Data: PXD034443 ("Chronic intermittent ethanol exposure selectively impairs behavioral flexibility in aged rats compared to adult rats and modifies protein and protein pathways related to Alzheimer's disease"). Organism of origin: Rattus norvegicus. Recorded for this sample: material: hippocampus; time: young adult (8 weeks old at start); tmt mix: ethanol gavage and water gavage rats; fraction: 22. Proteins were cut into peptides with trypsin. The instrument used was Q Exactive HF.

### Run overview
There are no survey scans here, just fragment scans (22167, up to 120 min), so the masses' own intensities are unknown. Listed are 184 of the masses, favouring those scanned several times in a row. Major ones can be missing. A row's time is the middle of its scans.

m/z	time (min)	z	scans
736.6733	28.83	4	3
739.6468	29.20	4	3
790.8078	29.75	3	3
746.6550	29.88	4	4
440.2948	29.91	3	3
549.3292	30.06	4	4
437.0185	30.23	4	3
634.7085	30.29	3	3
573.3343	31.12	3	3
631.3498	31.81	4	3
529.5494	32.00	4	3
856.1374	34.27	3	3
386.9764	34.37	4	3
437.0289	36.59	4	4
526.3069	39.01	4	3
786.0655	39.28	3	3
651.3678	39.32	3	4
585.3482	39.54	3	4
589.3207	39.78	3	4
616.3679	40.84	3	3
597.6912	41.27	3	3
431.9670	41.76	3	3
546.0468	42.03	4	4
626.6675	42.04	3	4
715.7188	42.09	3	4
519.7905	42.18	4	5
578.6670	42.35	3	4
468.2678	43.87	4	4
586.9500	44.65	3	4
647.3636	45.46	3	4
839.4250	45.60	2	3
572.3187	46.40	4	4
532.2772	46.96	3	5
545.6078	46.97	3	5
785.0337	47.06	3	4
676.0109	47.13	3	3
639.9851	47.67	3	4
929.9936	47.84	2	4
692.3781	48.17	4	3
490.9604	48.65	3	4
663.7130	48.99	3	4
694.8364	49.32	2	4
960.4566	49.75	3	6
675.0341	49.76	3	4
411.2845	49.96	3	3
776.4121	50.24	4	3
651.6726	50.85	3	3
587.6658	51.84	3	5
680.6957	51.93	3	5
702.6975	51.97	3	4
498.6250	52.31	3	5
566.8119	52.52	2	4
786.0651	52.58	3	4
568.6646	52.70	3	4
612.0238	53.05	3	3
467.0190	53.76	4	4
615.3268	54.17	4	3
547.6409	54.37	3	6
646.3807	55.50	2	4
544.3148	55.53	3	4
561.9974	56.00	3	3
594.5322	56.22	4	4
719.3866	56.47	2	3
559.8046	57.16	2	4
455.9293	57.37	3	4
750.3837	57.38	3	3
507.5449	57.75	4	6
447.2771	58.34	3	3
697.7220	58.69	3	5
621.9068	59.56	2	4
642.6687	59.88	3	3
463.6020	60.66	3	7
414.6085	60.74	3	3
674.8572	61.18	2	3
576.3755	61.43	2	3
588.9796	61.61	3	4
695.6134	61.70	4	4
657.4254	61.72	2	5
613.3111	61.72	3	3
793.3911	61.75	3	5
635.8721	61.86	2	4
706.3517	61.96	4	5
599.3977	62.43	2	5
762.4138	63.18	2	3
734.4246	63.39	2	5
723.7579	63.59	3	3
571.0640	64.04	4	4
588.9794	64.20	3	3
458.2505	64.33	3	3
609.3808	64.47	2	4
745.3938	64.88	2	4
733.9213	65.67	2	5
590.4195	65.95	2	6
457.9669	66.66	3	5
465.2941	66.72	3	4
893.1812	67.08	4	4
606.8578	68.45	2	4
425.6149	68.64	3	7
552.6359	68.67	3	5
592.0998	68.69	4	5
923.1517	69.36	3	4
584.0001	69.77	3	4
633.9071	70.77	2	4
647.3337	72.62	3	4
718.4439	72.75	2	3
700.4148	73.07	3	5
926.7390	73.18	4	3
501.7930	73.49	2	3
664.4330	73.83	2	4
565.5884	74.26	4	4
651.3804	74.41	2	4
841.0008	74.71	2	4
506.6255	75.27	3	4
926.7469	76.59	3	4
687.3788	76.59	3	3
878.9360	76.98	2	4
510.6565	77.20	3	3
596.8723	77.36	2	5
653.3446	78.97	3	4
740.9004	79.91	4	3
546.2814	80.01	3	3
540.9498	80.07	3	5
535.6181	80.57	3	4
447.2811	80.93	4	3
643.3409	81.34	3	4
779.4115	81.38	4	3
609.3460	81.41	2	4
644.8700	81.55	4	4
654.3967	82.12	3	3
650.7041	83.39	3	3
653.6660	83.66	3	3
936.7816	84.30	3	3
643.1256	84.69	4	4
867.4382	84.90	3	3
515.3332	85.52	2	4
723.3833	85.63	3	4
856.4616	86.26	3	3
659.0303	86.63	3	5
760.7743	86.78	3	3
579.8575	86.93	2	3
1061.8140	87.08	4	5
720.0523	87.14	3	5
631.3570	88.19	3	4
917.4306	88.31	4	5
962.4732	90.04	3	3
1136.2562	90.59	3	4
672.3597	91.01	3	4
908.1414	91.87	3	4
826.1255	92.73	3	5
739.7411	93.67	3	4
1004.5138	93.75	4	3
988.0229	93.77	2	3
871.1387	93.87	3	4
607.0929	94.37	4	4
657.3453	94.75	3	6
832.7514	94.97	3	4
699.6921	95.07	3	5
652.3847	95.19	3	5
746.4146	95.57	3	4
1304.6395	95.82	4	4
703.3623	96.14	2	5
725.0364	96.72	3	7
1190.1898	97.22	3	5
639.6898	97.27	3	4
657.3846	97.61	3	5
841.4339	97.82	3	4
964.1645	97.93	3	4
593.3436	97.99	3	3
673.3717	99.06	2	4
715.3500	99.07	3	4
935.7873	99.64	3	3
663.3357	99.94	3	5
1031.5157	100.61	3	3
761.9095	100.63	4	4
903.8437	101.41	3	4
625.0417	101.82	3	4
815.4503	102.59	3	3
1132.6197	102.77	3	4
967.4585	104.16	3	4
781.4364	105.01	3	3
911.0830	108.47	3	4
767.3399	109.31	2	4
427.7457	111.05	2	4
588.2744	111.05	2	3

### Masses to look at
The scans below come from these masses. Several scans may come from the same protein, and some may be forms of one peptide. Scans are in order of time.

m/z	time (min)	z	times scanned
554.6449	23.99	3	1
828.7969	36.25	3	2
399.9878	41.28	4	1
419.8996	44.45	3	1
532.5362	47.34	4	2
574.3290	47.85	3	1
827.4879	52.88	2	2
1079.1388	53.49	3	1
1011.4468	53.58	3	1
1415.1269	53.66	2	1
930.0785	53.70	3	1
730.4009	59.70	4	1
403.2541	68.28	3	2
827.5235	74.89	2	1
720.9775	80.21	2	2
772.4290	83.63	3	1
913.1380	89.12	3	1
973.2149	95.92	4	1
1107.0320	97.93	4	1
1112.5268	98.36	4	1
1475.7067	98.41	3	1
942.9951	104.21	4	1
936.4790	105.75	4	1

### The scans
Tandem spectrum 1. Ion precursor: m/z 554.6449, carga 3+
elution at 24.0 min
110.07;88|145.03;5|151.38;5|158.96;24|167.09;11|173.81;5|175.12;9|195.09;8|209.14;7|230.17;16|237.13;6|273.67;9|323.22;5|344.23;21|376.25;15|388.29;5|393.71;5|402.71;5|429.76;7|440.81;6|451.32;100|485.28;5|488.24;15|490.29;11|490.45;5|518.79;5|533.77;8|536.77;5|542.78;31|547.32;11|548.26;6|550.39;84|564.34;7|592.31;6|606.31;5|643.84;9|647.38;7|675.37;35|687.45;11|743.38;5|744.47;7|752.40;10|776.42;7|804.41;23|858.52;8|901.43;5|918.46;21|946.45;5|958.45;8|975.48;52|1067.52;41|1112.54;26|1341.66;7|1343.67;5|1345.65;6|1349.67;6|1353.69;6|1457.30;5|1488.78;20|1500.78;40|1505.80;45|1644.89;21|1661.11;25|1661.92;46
Candidate sequences:
1) [+304.2071]-ANGQENGHVK[+304.2071] [0.99]
Protein: Myristoylated alanine-rich C-kinase substrate (Marcks, P30009) (or a close relative)
Labelled peaks: 451.32: y1 | 110.07: Imm-H | 550.39: y2 | 975.48: b7 | 1661.92: precursor | 675.37: b4 | 1112.54: b8 | 804.41: b5 | 918.46: b6 | 344.23: y3(2+) | 376.25: b1 | 547.32: b3 | 490.29: b2 | 687.45: y3 | 167.09: internal GH-28 | 643.84: y9(2+) | 858.52: y5 | 195.09: internal GH | 958.45: b7-17 | 776.42: a5 | 429.76: y5(2+) | 647.38: a4 | 744.47: y4 | 209.14: internal HV-28 | 237.13: internal HV | 548.26: b8-17(2+) | 901.43: b6-17 | 485.28: y6-18(2+) | 606.31: b9(2+)

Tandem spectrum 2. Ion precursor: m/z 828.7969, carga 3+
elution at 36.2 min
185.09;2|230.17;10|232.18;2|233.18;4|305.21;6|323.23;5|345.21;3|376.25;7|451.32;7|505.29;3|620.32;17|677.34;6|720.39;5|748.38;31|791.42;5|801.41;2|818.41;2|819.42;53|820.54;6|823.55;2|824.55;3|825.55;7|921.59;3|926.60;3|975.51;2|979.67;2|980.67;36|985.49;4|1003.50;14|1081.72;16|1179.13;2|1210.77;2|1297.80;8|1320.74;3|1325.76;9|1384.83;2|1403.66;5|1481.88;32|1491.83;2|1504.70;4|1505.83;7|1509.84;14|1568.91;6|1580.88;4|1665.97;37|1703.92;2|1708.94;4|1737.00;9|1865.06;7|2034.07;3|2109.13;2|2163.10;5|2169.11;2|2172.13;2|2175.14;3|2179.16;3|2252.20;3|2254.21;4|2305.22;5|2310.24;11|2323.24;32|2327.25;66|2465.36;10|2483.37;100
Candidate sequences:
1) [+304.2071]-AEDGAAPSPSSETPK[+304.2071]K[+304.2071] [0.99]
Protein: Myristoylated alanine-rich C-kinase substrate (Marcks, P30009)
Labelled peaks: 819.42: b6 | 1665.97: y10 | 980.67: y3 | 1481.88: y8 | 748.38: b5 | 620.32: b3 | 1081.72: y4 | 1003.50: b8 | 1737.00: y11 | 1297.80: y6 | 1865.06: y13 | 451.32: y1 | 376.25: b1 | 677.34: b4 | 1568.91: y9 | 305.21: intact tag | 720.39: a5 | 791.42: a6 | 1403.66: b12 | 1504.70: b13 | 985.49: b8-18 | 505.29: b2 | 2034.07: b15 | 1384.83: y7 | 185.09: internal PS | 1210.77: y5 | 975.51: a8 | 2109.13: y15 | 801.41: b6-18

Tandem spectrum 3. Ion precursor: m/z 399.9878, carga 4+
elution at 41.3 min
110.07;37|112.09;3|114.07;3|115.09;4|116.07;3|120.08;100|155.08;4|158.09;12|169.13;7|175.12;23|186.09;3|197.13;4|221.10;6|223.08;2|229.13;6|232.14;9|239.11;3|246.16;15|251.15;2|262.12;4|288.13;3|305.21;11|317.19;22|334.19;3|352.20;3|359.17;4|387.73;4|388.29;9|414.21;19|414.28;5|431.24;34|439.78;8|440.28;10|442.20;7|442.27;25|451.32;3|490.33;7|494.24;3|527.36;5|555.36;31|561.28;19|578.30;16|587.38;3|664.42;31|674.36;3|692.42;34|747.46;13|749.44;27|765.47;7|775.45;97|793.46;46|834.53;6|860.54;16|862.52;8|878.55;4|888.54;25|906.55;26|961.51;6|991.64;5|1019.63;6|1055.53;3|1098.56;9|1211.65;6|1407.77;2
Candidate sequences:
1) [+304.2071]-HLHTLIFNAAR [0.99]
Protein: 5'-nucleotidase domain containing 3 (Nt5dc3, D3ZAI6)
Labelled peaks: 120.08: Imm-F | 775.45: b4-18 | 793.46: b4 | 110.07: Imm-H | 692.42: b3 | 431.24: y4 | 664.42: a3 | 555.36: b2 | 906.55: b5 | 442.27: b1 | 888.54: b5-18 | 175.12: y1 | 317.19: y3 | 414.21: y4-17 | 561.28: y5-17 | 578.30: y5 | 246.16: y2 | 158.09: y1-17 | 305.21: intact tag | 765.47: a4 | 221.10: internal HT-18 | 1019.63: b6 | 229.13: y2-17 | 527.36: a2 | 991.64: a6 | 414.28: a1 | 878.55: a5 | 262.12: internal FN | 239.11: internal HT | 334.19: internal LHT-18 | 352.20: internal LHT | 674.36: y6-17 | 112.09: Imm-R-17 | 186.09: internal NA | 251.15: internal LH

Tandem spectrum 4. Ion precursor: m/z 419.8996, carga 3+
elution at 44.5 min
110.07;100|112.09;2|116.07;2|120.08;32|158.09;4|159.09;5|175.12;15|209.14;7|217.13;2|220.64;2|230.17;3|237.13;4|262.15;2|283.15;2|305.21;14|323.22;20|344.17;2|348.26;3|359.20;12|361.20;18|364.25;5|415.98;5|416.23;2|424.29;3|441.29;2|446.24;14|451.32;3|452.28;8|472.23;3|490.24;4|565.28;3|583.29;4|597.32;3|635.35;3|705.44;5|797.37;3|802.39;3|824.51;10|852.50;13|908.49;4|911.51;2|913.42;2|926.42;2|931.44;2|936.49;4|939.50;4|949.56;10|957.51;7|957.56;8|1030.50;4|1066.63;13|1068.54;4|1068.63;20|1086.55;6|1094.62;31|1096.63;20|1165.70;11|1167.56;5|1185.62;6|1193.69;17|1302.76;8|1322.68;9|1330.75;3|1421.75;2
Candidate sequences: no confident match
Several fragments fit a peptide of similar m/z: [+304.2071]-RPFFPFHSPSR/4 at m/z 420.48, with 175.12: y1 | 262.15: y2 | 359.20: y3 | 446.24: y4 | 583.29: y5 | 705.44: b3 | 852.50: b4 | 949.56: b5 | 1096.63: b6

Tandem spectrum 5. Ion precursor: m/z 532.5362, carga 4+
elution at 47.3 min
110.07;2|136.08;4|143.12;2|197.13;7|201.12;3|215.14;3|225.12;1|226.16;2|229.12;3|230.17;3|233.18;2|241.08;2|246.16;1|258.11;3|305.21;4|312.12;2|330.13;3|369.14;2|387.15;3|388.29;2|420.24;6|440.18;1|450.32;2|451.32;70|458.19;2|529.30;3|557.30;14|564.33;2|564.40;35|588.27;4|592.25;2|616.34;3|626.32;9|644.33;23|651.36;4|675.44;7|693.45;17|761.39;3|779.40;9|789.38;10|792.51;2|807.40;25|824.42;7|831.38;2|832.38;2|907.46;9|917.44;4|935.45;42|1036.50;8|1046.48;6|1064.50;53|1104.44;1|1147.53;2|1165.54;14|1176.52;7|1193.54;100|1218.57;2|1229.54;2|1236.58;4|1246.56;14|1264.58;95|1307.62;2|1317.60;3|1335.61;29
Candidate sequences:
1) [+304.2071]-DHSYQEEAAVELK[+304.2071] [0.99]
Protein: Myelin-oligodendrocyte glycoprotein (Mog, Q63345)
Labelled peaks: 1193.54: b7 | 1264.58: b8 | 451.32: y1 | 1064.50: b6 | 935.45: b5 | 564.40: y2 | 1335.61: b9 | 807.40: b4 | 644.33: b3 | 693.45: y3 | 1165.54: a7 | 1246.56: b8-18 | 557.30: b2 | 789.38: b4-18 | 779.40: a4 | 907.46: a5 | 626.32: b3-18 | 1036.50: a6 | 675.44: y3-18 | 1176.52: b7-17 | 1046.48: b6-18 | 420.24: b1 | 588.27: b7-18(2+) | 136.08: Imm-Y | 1236.58: a8 | 305.21: intact tag | 917.44: b5-18 | 1317.60: b9-18 | 616.34: a3 | 229.12: internal VE | 330.13: internal EEA | 387.15: internal QEE | 529.30: a2 | 201.12: internal VE-28 | 258.11: internal QE | 312.12: internal EEA-18 | 1307.62: a9 | 458.19: internal QEEA | 792.51: y4 | 226.16: y1(2+) | 110.07: Imm-H | 369.14: internal QEE-18

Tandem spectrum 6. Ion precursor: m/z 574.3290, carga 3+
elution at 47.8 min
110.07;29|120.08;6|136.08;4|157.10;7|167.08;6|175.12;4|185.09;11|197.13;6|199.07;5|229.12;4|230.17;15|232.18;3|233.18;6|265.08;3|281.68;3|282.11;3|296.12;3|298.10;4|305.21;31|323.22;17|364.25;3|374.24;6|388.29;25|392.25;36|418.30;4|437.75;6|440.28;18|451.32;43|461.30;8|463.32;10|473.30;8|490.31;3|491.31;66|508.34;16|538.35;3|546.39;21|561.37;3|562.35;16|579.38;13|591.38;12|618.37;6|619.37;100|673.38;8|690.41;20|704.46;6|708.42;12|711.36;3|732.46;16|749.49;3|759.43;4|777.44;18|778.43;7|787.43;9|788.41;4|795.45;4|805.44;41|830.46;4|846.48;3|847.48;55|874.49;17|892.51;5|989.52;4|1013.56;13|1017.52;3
Candidate sequences:
1) [+304.2071]-SVQIDPS[-18.0106]EQK[+304.2071] [0.80]
2) [+304.2071]-SVQIDPSE[-18.0106]QK[+304.2071] [0.10]
Protein: Ankyrin repeat and sterile alpha motif domain-containing protein 1B (Anks1b, P0C6S7)
Labelled peaks (best match): 619.37: b3 | 491.31: b2 | 847.48: b5 | 451.32: y1 | 392.25: b1 | 305.21: intact tag | 690.41: y3-18 | 777.44: y4 | 874.49: y5 | 562.35: y2-17 | 732.46: b4 | 579.38: y2 | 1013.56: b7 | 708.42: y3 | 591.38: a3 | 463.32: a2 | 473.30: b2-18 | 704.46: a4 | 167.08: internal PS[-18.0106] | 437.75: y5(2+) | 199.07: internal S[-18.0106]E | 759.43: y4-18 | 830.46: b5-17 | 229.12: internal ID | 989.52: y6 | 561.37: y2-18 | 364.25: a1 | 296.12: internal PS[-18.0106]E | 282.11: internal DPS[-18.0106] | 281.68: y2-17(2+)

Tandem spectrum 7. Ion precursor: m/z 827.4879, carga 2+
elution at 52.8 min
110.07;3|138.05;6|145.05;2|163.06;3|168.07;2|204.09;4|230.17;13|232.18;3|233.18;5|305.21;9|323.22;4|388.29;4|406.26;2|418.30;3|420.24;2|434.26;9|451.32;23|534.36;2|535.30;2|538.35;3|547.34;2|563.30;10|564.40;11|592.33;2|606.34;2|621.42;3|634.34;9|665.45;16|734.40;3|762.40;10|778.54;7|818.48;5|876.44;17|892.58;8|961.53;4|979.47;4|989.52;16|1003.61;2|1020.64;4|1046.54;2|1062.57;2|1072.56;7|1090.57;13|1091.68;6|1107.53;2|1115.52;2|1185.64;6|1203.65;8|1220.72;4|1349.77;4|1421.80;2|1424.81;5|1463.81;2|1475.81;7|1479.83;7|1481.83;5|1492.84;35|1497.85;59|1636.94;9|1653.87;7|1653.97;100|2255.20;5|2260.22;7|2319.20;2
Candidate sequences:
1) [+304.2071]-EEAQNLTLK[+304.2071] [0.99]
Protein: Cytoplasmic linker associated protein 2 (Clasp2, A0A8L2UIH1)
Labelled peaks: 1653.97: precursor | 451.32: y1 | 876.44: b5 | 989.52: b6 | 665.45: y3 | 1090.57: b7 | 564.40: y2 | 762.40: b4 | 563.30: b2 | 434.26: b1 | 305.21: intact tag | 634.34: b3 | 892.58: y5 | 1203.65: b8 | 1072.56: b7-18 | 778.54: y4 | 1185.64: b8-18 | 1091.68: y7 | 818.48: precursor-18(2+) | 961.53: a6 | 1220.72: y8 | 1020.64: y6 | 734.40: a4 | 535.30: a2 | 406.26: a1 | 606.34: a3 | 1062.57: a7 | 1003.61: y6-17

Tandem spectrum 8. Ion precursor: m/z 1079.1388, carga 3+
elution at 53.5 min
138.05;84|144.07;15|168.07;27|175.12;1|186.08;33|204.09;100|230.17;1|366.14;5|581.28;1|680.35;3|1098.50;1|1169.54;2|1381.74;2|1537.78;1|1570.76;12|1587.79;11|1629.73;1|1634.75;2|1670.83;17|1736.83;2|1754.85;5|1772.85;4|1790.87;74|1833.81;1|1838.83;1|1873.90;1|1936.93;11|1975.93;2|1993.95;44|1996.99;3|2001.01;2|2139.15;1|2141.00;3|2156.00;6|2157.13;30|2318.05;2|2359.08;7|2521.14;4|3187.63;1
Candidate sequences:
1) [+304.2071]-N[+1647.6132]ATGMEVGWYR [0.90]
Protein: Myelin-oligodendrocyte glycoprotein (Mog, Q63345)
Labelled peaks: 204.09: oxonium HexNAc | 138.05: oxonium HexNAc fragment | 1790.87: Y1 | 1993.95: Y2 | 186.08: oxonium HexNAc-H2O | 168.07: oxonium HexNAc-2H2O | 144.07: oxonium HexNAc fragment | 1936.93: Y1+Fuc | 1587.79: Y0 | 2156.00: Y3 | 366.14: oxonium HexHexNAc | 680.35: y5 | 2318.05: Y4 | 1169.54: y10 | 175.12: y1 | 581.28: y4 | 1098.50: y9

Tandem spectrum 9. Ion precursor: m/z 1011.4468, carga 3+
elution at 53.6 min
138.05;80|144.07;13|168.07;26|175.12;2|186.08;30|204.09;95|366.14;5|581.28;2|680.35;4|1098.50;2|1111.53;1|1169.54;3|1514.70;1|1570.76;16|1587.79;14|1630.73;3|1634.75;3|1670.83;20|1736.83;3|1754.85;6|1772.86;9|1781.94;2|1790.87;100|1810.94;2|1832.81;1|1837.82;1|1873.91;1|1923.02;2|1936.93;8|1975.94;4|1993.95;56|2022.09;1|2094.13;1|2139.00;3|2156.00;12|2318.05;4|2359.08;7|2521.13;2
Candidate sequences:
1) [+304.2071]-N[+1444.5339]ATGMEVGWYR [0.90]
Protein: Myelin-oligodendrocyte glycoprotein (Mog, Q63345)
Labelled peaks: 1790.87: Y1 | 204.09: oxonium HexNAc | 138.05: oxonium HexNAc fragment | 1993.95: Y2 | 186.08: oxonium HexNAc-H2O | 168.07: oxonium HexNAc-2H2O | 1587.79: Y0 | 144.07: oxonium HexNAc fragment | 2156.00: Y3 | 1936.93: Y1+Fuc | 366.14: oxonium HexHexNAc | 2318.05: Y4 | 680.35: y5 | 1169.54: y10 | 1098.50: y9 | 581.28: y4 | 175.12: y1

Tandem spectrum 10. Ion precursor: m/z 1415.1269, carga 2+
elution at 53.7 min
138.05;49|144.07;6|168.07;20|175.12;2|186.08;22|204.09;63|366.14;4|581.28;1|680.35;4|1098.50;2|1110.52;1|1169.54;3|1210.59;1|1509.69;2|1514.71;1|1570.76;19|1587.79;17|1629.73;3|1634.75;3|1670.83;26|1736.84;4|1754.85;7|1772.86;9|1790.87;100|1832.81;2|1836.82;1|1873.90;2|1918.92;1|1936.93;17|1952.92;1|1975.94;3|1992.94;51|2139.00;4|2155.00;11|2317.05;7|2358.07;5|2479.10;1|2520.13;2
Candidate sequences:
1) [+304.2071]-N[+1241.4545]ATGMEVGWYR [0.90]
Protein: Myelin-oligodendrocyte glycoprotein (Mog, Q63345)
Labelled peaks: 1790.87: Y1 | 204.09: oxonium HexNAc | 138.05: oxonium HexNAc fragment | 186.08: oxonium HexNAc-H2O | 168.07: oxonium HexNAc-2H2O | 1936.93: Y1+Fuc | 1587.79: Y0 | 144.07: oxonium HexNAc fragment | 680.35: y5 | 366.14: oxonium HexHexNAc | 1169.54: y10 | 1098.50: y9 | 175.12: y1 | 581.28: y4

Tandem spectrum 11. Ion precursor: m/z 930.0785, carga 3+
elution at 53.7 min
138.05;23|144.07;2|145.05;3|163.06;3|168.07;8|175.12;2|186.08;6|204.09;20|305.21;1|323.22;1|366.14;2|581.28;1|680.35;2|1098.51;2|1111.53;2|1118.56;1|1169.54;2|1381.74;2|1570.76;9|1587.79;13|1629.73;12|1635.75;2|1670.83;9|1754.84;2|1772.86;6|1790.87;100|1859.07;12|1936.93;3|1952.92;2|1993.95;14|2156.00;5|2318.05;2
Candidate sequences:
1) [+304.2071]-N[+1200.4280]ATGMEVGWYR [0.90]
Protein: Myelin-oligodendrocyte glycoprotein (Mog, Q63345)
Labelled peaks: 1790.87: Y1 | 138.05: oxonium HexNAc fragment | 204.09: oxonium HexNAc | 1993.95: Y2 | 1587.79: Y0 | 168.07: oxonium HexNAc-2H2O | 186.08: oxonium HexNAc-H2O | 2156.00: Y3 | 1936.93: Y1+Fuc | 366.14: oxonium HexHexNAc | 680.35: y5 | 144.07: oxonium HexNAc fragment | 2318.05: Y4 | 1169.54: y10 | 175.12: y1 | 1098.51: y9 | 581.28: y4 | 305.21: intact tag

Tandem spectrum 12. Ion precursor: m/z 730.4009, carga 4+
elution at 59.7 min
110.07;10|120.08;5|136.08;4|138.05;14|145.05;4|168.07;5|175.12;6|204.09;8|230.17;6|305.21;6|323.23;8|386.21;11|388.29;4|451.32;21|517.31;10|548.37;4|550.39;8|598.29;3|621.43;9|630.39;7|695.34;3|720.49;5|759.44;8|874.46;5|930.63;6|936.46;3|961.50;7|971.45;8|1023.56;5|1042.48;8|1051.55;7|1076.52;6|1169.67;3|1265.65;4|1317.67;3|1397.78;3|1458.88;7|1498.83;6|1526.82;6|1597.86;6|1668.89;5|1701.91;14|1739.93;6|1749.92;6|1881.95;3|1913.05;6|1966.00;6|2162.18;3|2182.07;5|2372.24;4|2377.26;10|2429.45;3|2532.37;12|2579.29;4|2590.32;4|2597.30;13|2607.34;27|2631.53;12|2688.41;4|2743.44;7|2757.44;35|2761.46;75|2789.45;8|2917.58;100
Candidate sequences:
1) [+304.2071]-K[+304.2071]SESEVEEAAAIIAQRPDNPR [0.90]
Protein: Drebrin (Dbn1, Q07266)
Labelled peaks: 386.21: y3 | 1739.93: b11 | 175.12: y1 | 1498.83: a8 | 1526.82: b8 | 1966.00: y18 | 1597.86: b9 | 1749.92: y16 | 305.21: intact tag | 1668.89: b10 | 2182.07: y20 | 1169.67: b5 | 936.46: y8-17 | 598.29: y5 | 1397.78: b7

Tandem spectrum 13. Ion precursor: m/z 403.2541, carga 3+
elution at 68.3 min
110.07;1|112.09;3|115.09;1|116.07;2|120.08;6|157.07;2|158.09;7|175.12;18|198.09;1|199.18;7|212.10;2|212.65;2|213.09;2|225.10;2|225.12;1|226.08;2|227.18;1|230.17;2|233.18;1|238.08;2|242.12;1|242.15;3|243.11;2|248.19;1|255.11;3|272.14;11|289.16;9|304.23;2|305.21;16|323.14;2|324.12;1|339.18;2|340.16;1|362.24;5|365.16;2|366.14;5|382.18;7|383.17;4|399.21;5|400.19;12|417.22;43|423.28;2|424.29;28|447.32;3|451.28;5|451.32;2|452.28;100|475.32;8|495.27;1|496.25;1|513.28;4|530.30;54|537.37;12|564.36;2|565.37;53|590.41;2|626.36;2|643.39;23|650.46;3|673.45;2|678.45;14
Candidate sequences:
1) [+304.2071]-FILIQNR [0.99]
Protein: AP-2 complex subunit sigma (Ap2s1, P62744)
Labelled peaks: 452.28: b1 | 530.30: y4 | 565.37: b2 | 417.22: y3 | 424.29: a1 | 643.39: y5 | 175.12: y1 | 305.21: intact tag | 678.45: b3 | 400.19: y3-17 | 537.37: a2 | 272.14: y2-17 | 289.16: y2 | 199.18: internal IL-28 | 158.09: y1-17 | 120.08: Imm-F | 399.21: y3-18 | 513.28: y4-17 | 242.15: internal IQ | 112.09: Imm-R-17 | 650.46: a3 | 243.11: internal QN | 626.36: y5-17 | 227.18: internal IL

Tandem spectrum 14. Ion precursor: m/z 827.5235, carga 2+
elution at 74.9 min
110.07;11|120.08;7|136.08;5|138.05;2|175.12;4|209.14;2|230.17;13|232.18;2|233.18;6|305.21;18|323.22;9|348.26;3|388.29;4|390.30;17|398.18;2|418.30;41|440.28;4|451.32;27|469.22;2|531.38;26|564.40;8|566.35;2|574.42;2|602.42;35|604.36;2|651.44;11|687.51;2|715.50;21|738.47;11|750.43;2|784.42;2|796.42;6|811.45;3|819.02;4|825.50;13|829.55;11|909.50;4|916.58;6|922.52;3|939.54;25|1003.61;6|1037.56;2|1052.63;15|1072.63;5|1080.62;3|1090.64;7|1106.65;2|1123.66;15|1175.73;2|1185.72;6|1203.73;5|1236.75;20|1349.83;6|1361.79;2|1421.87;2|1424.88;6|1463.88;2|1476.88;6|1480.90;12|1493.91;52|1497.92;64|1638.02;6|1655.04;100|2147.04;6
Candidate sequences:
1) [+304.2071]-ILAINSSSLK[+304.2071] [0.99]
Protein: Glutamate receptor-interacting protein 1 (Grip1, P97879)
Labelled peaks: 418.30: b1 | 602.42: b3 | 451.32: y1 | 531.38: b2 | 939.54: y6 | 715.50: b4 | 1236.75: y9 | 305.21: intact tag | 390.30: a1 | 1052.63: y7 | 1123.66: y8 | 825.50: y5 | 829.55: b5 | 738.47: y4 | 651.44: y3 | 564.40: y2 | 1090.64: b8 | 916.58: b6 | 1185.72: b9-18 | 1003.61: b7 | 1072.63: b8-18 | 1203.73: b9 | 922.52: y6-17 | 574.42: a3 | 1175.73: a9 | 687.51: a4 | 1106.65: y8-17

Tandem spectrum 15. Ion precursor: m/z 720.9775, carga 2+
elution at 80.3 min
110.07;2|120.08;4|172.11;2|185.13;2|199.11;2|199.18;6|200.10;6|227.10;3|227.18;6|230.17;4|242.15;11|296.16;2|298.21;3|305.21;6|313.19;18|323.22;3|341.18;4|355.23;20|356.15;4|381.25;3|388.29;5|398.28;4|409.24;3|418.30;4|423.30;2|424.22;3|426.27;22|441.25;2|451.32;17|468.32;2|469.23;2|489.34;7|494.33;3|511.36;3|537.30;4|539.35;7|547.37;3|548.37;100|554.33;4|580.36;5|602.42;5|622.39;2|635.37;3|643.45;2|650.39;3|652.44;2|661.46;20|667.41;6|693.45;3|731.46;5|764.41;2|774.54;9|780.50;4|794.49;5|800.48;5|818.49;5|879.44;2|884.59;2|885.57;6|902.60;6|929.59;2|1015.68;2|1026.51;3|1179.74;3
Candidate sequences:
1) ILQAIQLLPK[+304.2071] [0.99]
Protein: Ankyrin repeat and sterile alpha motif domain-containing protein 1B (Anks1b, P0C6S7)
Labelled peaks: 548.37: y2 | 426.27: b4 | 355.23: b3 | 661.46: y3 | 313.19: internal LQA | 451.32: y1 | 242.15: internal LQ | 774.54: y4 | 539.35: b5 | 200.10: internal QA | 199.18: a2 | 902.60: y5 | 667.41: b6 | 885.57: y5-17 | 227.18: b2 | 305.21: intact tag | 780.50: b7 | 398.28: a4 | 650.39: b6-17 | 409.24: b4-17 | 511.36: a5 | 1015.68: y6 | 441.25: internal QAIQ | 468.32: internal IQLL | 172.11: internal QA-28 | 185.13: internal AI | 643.45: y3-18

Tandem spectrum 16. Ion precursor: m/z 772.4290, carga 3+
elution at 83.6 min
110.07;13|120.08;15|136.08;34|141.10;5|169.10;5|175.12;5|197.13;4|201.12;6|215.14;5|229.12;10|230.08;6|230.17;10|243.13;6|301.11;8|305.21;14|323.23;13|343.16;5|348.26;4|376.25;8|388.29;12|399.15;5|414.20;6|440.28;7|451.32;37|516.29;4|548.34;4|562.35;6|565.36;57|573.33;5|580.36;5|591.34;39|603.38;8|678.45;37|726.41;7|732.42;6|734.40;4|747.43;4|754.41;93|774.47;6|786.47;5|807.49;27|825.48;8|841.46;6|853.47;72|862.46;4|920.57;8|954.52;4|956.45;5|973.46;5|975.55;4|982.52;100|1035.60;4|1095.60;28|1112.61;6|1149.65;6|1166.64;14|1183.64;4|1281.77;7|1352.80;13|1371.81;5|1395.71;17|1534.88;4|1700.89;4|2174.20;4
Candidate sequences:
1) [+304.2071]-ASQYVELANDLEINK[+304.2071] [0.99]
Protein: Intraflagellar transport 88 (Ift88, A0A096MK92)
Labelled peaks: 982.52: b6 | 754.41: b4 | 853.47: b5 | 565.36: y2 | 591.34: b3 | 678.45: y3 | 451.32: y1 | 136.08: Imm-Y | 1095.60: b7 | 807.49: y4 | 1395.71: b10 | 305.21: intact tag | 1166.64: b8 | 229.12: internal VE | 920.57: y5 | 825.48: a5 | 301.11: internal AND | 376.25: b1 | 726.41: a4 | 1149.65: y7 | 201.12: internal VE-28 | 230.08: internal ND | 243.13: internal EL | 414.20: internal LAND | 215.14: internal EL-28 | 573.33: b3-18 | 343.16: internal NDL | 1035.60: y6 | 548.34: y2-17 | 954.52: a6 | 348.26: a1

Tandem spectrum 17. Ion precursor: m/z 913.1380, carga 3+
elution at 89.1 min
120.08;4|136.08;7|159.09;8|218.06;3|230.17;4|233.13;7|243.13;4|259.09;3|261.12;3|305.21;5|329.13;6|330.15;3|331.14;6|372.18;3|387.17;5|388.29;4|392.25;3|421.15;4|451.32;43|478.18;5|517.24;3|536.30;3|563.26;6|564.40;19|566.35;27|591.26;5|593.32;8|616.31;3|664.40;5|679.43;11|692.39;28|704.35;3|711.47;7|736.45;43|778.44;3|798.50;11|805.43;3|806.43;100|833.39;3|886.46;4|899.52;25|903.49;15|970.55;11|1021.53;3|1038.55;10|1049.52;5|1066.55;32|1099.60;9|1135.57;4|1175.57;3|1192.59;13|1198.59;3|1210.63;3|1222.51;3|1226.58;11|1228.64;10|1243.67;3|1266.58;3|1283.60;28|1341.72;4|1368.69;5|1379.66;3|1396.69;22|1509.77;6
Candidate sequences:
1) [+304.2071]-SGSGVNPYC[+57.0215]GLIEEAYGLDK[+304.2071] [0.99]
Protein: Importin subunit alpha (Kpna6, Q3KR98)
Labelled peaks: 806.43: b6 | 451.32: y1 | 736.45: y4 | 1066.55: b8 | 1283.60: b10 | 692.39: b5 | 566.35: y2 | 899.52: y5 | 1396.69: b11 | 903.49: b7 | 1226.58: b9 | 679.43: y3 | 970.55: y6 | 1038.55: a8 | 1228.64: y8 | 1099.60: y7 | 593.32: b4 | 136.08: Imm-Y | 233.13: internal PY-28 | 331.14: internal C[+57.0215]GL | 1509.77: b12 | 478.18: internal PYC[+57.0215]G | 305.21: intact tag | 1049.52: b8-17 | 1368.69: a11 | 591.26: internal PYC[+57.0215]GL | 664.40: a5 | 421.15: internal PYC[+57.0215] | 886.46: b7-17 | 243.13: internal IE | 1341.72: y9 | 778.44: a6 | 1266.58: b10-17 | 259.09: internal EE | 1198.59: a9 | 218.06: internal C[+57.0215]G | 261.12: internal PY | 1210.63: y8-18 | 704.35: internal PYC[+57.0215]GLI | 1379.66: b11-17 | 392.25: b1 | 536.30: b3 | 372.18: internal IEE

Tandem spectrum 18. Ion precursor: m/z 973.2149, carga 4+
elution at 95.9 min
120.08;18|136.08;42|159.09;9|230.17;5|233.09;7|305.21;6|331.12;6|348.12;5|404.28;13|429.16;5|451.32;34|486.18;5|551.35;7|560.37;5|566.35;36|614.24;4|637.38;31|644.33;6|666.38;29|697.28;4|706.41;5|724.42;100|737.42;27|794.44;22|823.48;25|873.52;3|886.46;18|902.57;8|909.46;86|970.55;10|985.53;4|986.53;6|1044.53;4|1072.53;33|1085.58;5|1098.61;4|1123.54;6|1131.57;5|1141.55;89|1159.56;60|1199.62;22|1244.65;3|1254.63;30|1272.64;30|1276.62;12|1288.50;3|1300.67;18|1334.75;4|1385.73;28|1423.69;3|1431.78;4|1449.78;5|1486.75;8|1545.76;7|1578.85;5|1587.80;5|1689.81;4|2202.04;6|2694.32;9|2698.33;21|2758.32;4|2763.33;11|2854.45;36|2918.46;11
Candidate sequences:
1) [+304.2071]-VFDAGDYSLLC[+57.0215]SGPSEDGQTWTGGDFVSADK[+304.2071] [0.99]
Protein: WD repeat-containing protein 7 (Wdr7, Q9ERH3)
Labelled peaks: 724.42: y4 | 1141.55: b8-18 | 909.46: b6 | 1159.56: b8 | 136.08: Imm-Y | 566.35: y2 | 451.32: y1 | 1072.53: b7 | 637.38: y3 | 1272.64: b9 | 1254.63: b9-18 | 666.38: b3 | 1385.73: b10 | 737.42: b4 | 823.48: y5 | 794.44: b5 | 1199.62: y9 | 120.08: Imm-F | 1300.67: y10 | 404.28: b1 | 970.55: y6 | 159.09: Imm-W | 1486.75: y11 | 1545.76: b11 | 551.35: b2 | 305.21: intact tag | 331.12: internal TGGD | 1131.57: a8 | 1587.80: y12 | 429.16: internal PSED | 1085.58: y7 | 486.18: internal PSEDG | 706.41: y4-18 | 1689.81: b13 | 1044.53: a7 | 614.24: internal PSEDGQ | 1244.65: a9

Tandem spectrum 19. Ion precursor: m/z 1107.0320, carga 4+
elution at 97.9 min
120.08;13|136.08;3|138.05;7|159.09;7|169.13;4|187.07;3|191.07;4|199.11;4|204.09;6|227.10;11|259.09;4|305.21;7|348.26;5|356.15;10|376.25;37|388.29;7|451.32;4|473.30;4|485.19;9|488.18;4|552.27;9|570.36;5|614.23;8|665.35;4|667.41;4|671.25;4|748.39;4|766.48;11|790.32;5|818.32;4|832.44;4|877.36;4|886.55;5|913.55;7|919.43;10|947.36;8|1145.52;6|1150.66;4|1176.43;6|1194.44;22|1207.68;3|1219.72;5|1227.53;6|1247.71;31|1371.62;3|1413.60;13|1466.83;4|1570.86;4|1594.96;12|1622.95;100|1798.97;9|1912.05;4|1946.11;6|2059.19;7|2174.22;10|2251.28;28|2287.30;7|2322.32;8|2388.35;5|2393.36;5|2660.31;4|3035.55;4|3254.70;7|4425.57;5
Candidate sequences:
1) [+304.2071]-APPPVFYNK[+304.2071]PPEIDITC[+57.0215]WDADPVPEEEEGFEGGD [0.90]
Protein: Drebrin (Dbn1, Q07266)
Labelled peaks: 1622.95: b9 | 376.25: b1 | 1194.44: y11 | 120.08: Imm-F | 1594.96: a9 | 227.10: internal PE | 766.48: b5 | 2174.22: b14 | 356.15: internal PEE | 552.27: internal PPEID | 485.19: internal PEEE | 614.23: internal PEEEE | 305.21: intact tag | 2059.19: b13 | 2287.30: b15 | 159.09: Imm-W | 913.55: b6 | 1946.11: b12 | 1176.43: y11-18 | 348.26: a1 | 2388.35: b16 | 570.36: b3 | 259.09: internal EE | 3035.55: b21 | 665.35: internal PPEIDI | 473.30: b2 | 667.41: b4 | 488.18: internal WDAD | 191.07: y2 | 671.25: internal PEEEEG | 199.11: internal PE-28 | 187.07: internal DA | 136.08: Imm-Y

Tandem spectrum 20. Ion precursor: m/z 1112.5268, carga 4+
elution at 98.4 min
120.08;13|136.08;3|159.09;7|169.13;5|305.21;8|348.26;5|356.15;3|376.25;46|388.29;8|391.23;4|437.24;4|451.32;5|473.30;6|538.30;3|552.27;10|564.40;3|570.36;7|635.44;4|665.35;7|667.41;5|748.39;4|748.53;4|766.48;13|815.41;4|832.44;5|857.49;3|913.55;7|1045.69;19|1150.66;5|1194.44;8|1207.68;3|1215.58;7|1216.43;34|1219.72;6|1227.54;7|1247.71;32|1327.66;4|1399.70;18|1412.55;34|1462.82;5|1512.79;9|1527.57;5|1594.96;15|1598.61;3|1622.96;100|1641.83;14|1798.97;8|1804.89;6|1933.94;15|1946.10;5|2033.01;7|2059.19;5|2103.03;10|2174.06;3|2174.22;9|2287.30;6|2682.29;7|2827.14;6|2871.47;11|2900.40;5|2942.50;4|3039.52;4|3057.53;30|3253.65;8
Candidate sequences: unassigned

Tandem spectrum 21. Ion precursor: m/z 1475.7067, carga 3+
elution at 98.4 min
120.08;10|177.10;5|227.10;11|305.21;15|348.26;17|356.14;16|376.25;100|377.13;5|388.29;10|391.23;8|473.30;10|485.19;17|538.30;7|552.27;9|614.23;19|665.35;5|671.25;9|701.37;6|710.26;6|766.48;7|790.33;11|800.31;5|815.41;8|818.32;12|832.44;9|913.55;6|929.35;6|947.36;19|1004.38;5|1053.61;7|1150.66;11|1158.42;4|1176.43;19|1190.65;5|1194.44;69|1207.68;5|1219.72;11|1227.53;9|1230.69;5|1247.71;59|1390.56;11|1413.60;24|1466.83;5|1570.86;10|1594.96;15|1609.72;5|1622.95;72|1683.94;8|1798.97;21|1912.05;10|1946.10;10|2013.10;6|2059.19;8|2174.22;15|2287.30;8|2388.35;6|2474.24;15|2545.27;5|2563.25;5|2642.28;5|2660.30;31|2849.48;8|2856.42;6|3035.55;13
The same neutral mass as scan 19, in a different charge state and at about the same time. The peaks in common include that scan's b9, b12, b13, b14, b15, b16, b21 and y11.
Candidate sequences:
1) [+304.2071]-APPPVFYNK[+304.2071]PPEIDITC[+57.0215]WDADPVPEEEEGFEGGD [0.90]
Protein: Drebrin (Dbn1, Q07266)
Labelled peaks: 376.25: b1 | 1622.95: b9 | 1194.44: y11 | 614.23: internal PEEEE | 1176.43: y11-18 | 485.19: internal PEEE | 348.26: a1 | 356.14: internal PEE | 2174.22: b14 | 305.21: intact tag | 1594.96: a9 | 3035.55: b21 | 227.10: internal PE | 1390.56: y13 | 1946.10: b12 | 473.30: b2 | 120.08: Imm-F | 671.25: internal PEEEEG | 552.27: internal PPEID | 2287.30: b15 | 2059.19: b13 | 391.23: internal PPPV | 2849.48: b19 | 1053.61: internal PVFYNK[+304.2071] | 766.48: b5 | 538.30: internal PPPVF | 701.37: internal PPPVFY | 710.26: y7 | 913.55: b6 | 2388.35: b16 | 1190.65: b8 | 1609.72: y26-17(2+) | 377.13: y4 | 665.35: internal PPEIDI

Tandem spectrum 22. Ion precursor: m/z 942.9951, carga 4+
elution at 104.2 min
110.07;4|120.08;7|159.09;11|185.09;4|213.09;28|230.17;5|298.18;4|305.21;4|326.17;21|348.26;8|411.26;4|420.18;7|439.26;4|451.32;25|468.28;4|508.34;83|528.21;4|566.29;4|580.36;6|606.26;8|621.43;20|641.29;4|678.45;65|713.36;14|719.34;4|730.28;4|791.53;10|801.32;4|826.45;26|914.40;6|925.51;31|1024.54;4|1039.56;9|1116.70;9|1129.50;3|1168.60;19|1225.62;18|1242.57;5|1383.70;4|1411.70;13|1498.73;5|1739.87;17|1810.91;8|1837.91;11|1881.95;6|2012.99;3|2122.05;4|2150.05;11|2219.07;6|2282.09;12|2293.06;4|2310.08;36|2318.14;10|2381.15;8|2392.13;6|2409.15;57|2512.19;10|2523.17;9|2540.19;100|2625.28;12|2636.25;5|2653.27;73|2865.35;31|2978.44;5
Candidate sequences:
1) [+304.2071]-TC[+57.0215]FLVNEGWSQLAAMHC[+57.0215]VMLPDLLGLGK[+304.2071] [0.99]
Protein: WD repeat-containing protein 7 (Wdr7, Q9ERH3)
Labelled peaks: 2540.19: b19 | 508.34: y2 | 2653.27: b20 | 678.45: y4 | 2409.15: b18 | 2310.08: b17 | 925.51: b5 | 2865.35: b22 | 213.09: internal PD | 826.45: b4 | 451.32: y1 | 326.17: internal LPD | 621.43: y3 | 1168.60: b7 | 1225.62: b8 | 1739.87: b12 | 713.36: b3 | 1411.70: b9 | 2625.28: a20 | 2282.09: a17 | 2150.05: b16 | 159.09: Imm-W | 791.53: y5 | 2512.19: a19 | 1039.56: b6 | 2523.17: b19-17 | 1116.70: y8 | 2381.15: a18 | 1810.91: b13 | 120.08: Imm-F | 2392.13: b18-17 | 1881.95: b14 | 1498.73: b10 | 2636.25: b20-17 | 2978.44: b23 | 2122.05: a16 | 566.29: b2 | 2293.06: b17-17 | 110.07: Imm-H | 305.21: intact tag | 528.21: internal MHC[+57.0215]V | 439.26: internal LPDL | 185.09: internal PD-28 | 1383.70: a9 | 2012.99: b15

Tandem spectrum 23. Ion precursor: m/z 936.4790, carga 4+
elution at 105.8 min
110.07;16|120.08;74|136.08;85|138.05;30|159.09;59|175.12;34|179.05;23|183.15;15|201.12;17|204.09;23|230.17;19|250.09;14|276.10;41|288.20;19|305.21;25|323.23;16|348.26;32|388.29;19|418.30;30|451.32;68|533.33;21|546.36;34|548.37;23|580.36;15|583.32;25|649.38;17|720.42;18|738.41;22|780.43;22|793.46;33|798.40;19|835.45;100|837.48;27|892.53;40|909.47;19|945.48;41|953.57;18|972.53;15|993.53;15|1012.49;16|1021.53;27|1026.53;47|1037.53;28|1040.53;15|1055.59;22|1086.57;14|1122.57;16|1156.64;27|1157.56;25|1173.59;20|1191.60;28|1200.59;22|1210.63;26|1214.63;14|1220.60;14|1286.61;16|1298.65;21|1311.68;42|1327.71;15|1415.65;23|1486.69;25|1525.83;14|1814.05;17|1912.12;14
Candidate sequences:
1) [+304.2071]-IM[+15.9949]NTEQYIQTM[+15.9949]TWLQTLTGLLEQMQVHR [0.90]
Protein: 5'-nucleotidase domain containing 3 (Nt5dc3, D3ZAI6)
Labelled peaks: 136.08: Imm-Y | 159.09: Imm-W | 1311.68: y11 | 945.48: y23(3+) | 175.12: y1 | 418.30: b1 | 1037.53: b6 | 1210.63: y10 | 305.21: intact tag | 1200.59: b7 | 780.43: b4 | 909.47: b5 | 798.40: y6 | 110.07: Imm-H | 1040.53: y8 | 1525.83: y13

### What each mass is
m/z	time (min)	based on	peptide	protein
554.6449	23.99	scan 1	[+304.2071]-ANGQENGHVK[+304.2071]	Marcks (or a close relative)
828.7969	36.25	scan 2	[+304.2071]-AEDGAAPSPSSETPK[+304.2071]K[+304.2071]	Marcks
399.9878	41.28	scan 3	[+304.2071]-HLHTLIFNAAR	Nt5dc3
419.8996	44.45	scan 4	unassigned	-
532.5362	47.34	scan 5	[+304.2071]-DHSYQEEAAVELK[+304.2071]	Mog
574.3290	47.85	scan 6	[+304.2071]-SVQIDPS[-18.0106]EQK[+304.2071] (site uncertain)	Anks1b
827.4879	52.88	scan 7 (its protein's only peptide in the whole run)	[+304.2071]-EEAQNLTLK[+304.2071]	Clasp2 (rests on one peptide)
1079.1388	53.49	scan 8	[+304.2071]-N[+1647.6132]ATGMEVGWYR	Mog
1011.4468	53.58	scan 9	[+304.2071]-N[+1444.5339]ATGMEVGWYR	Mog
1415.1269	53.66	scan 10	[+304.2071]-N[+1241.4545]ATGMEVGWYR	Mog
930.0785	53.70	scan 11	[+304.2071]-N[+1200.4280]ATGMEVGWYR	Mog
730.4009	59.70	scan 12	[+304.2071]-K[+304.2071]SESEVEEAAAIIAQRPDNPR	Dbn1
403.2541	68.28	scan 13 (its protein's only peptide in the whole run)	[+304.2071]-FILIQNR	Ap2s1 (rests on one peptide)
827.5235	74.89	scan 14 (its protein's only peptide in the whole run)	[+304.2071]-ILAINSSSLK[+304.2071]	Grip1 (rests on one peptide)
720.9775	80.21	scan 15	ILQAIQLLPK[+304.2071]	Anks1b
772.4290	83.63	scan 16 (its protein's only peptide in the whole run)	[+304.2071]-ASQYVELANDLEINK[+304.2071]	Ift88 (rests on one peptide)
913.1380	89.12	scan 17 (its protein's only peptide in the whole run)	[+304.2071]-SGSGVNPYC[+57.0215]GLIEEAYGLDK[+304.2071]	Kpna6 (rests on one peptide)
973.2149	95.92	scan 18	[+304.2071]-VFDAGDYSLLC[+57.0215]SGPSEDGQTWTGGDFVSADK[+304.2071]	Wdr7
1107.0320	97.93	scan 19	[+304.2071]-APPPVFYNK[+304.2071]PPEIDITC[+57.0215]WDADPVPEEEEGFEGGD	Dbn1
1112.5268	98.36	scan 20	unassigned	-
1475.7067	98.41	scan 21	[+304.2071]-APPPVFYNK[+304.2071]PPEIDITC[+57.0215]WDADPVPEEEEGFEGGD	Dbn1
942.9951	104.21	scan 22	[+304.2071]-TC[+57.0215]FLVNEGWSQLAAMHC[+57.0215]VMLPDLLGLGK[+304.2071]	Wdr7
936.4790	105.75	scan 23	[+304.2071]-IM[+15.9949]NTEQYIQTM[+15.9949]TWLQTLTGLLEQMQVHR	Nt5dc3

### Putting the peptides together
- Scans 1 and 2: 2 peptides of Myristoylated alanine-rich C-kinase substrate (Marcks, P30009). These scans cover residues 31-40 and 131-146 of its 309 residues. 1 of the peptides could also come from a close relative.
- Scans 3 and 23: 2 peptides of 5'-nucleotidase domain containing 3 (Nt5dc3, D3ZAI6). These scans cover residues 111-121 and 417-444 of its 546 residues.
- Scans 5, 8, 9, 10 and 11: 2 peptides of Myelin-oligodendrocyte glycoprotein (Mog, Q63345). These scans cover residues 58-68 and 129-141 of its 245 residues.
- Scans 6 and 15: 2 peptides of Ankyrin repeat and sterile alpha motif domain-containing protein 1B (Anks1b, P0C6S7). These scans cover residues 866-875 and 1223-1232 of its 1260 residues.
- Scans 12, 19 and 21: 2 peptides of Drebrin (Dbn1, Q07266). These scans cover residues 271-291 and 674-707 of its 707 residues.
- Scans 18 and 22: 2 peptides of WD repeat-containing protein 7 (Wdr7, Q9ERH3). These scans cover residues 240-270 and 974-1001 of its 1488 residues.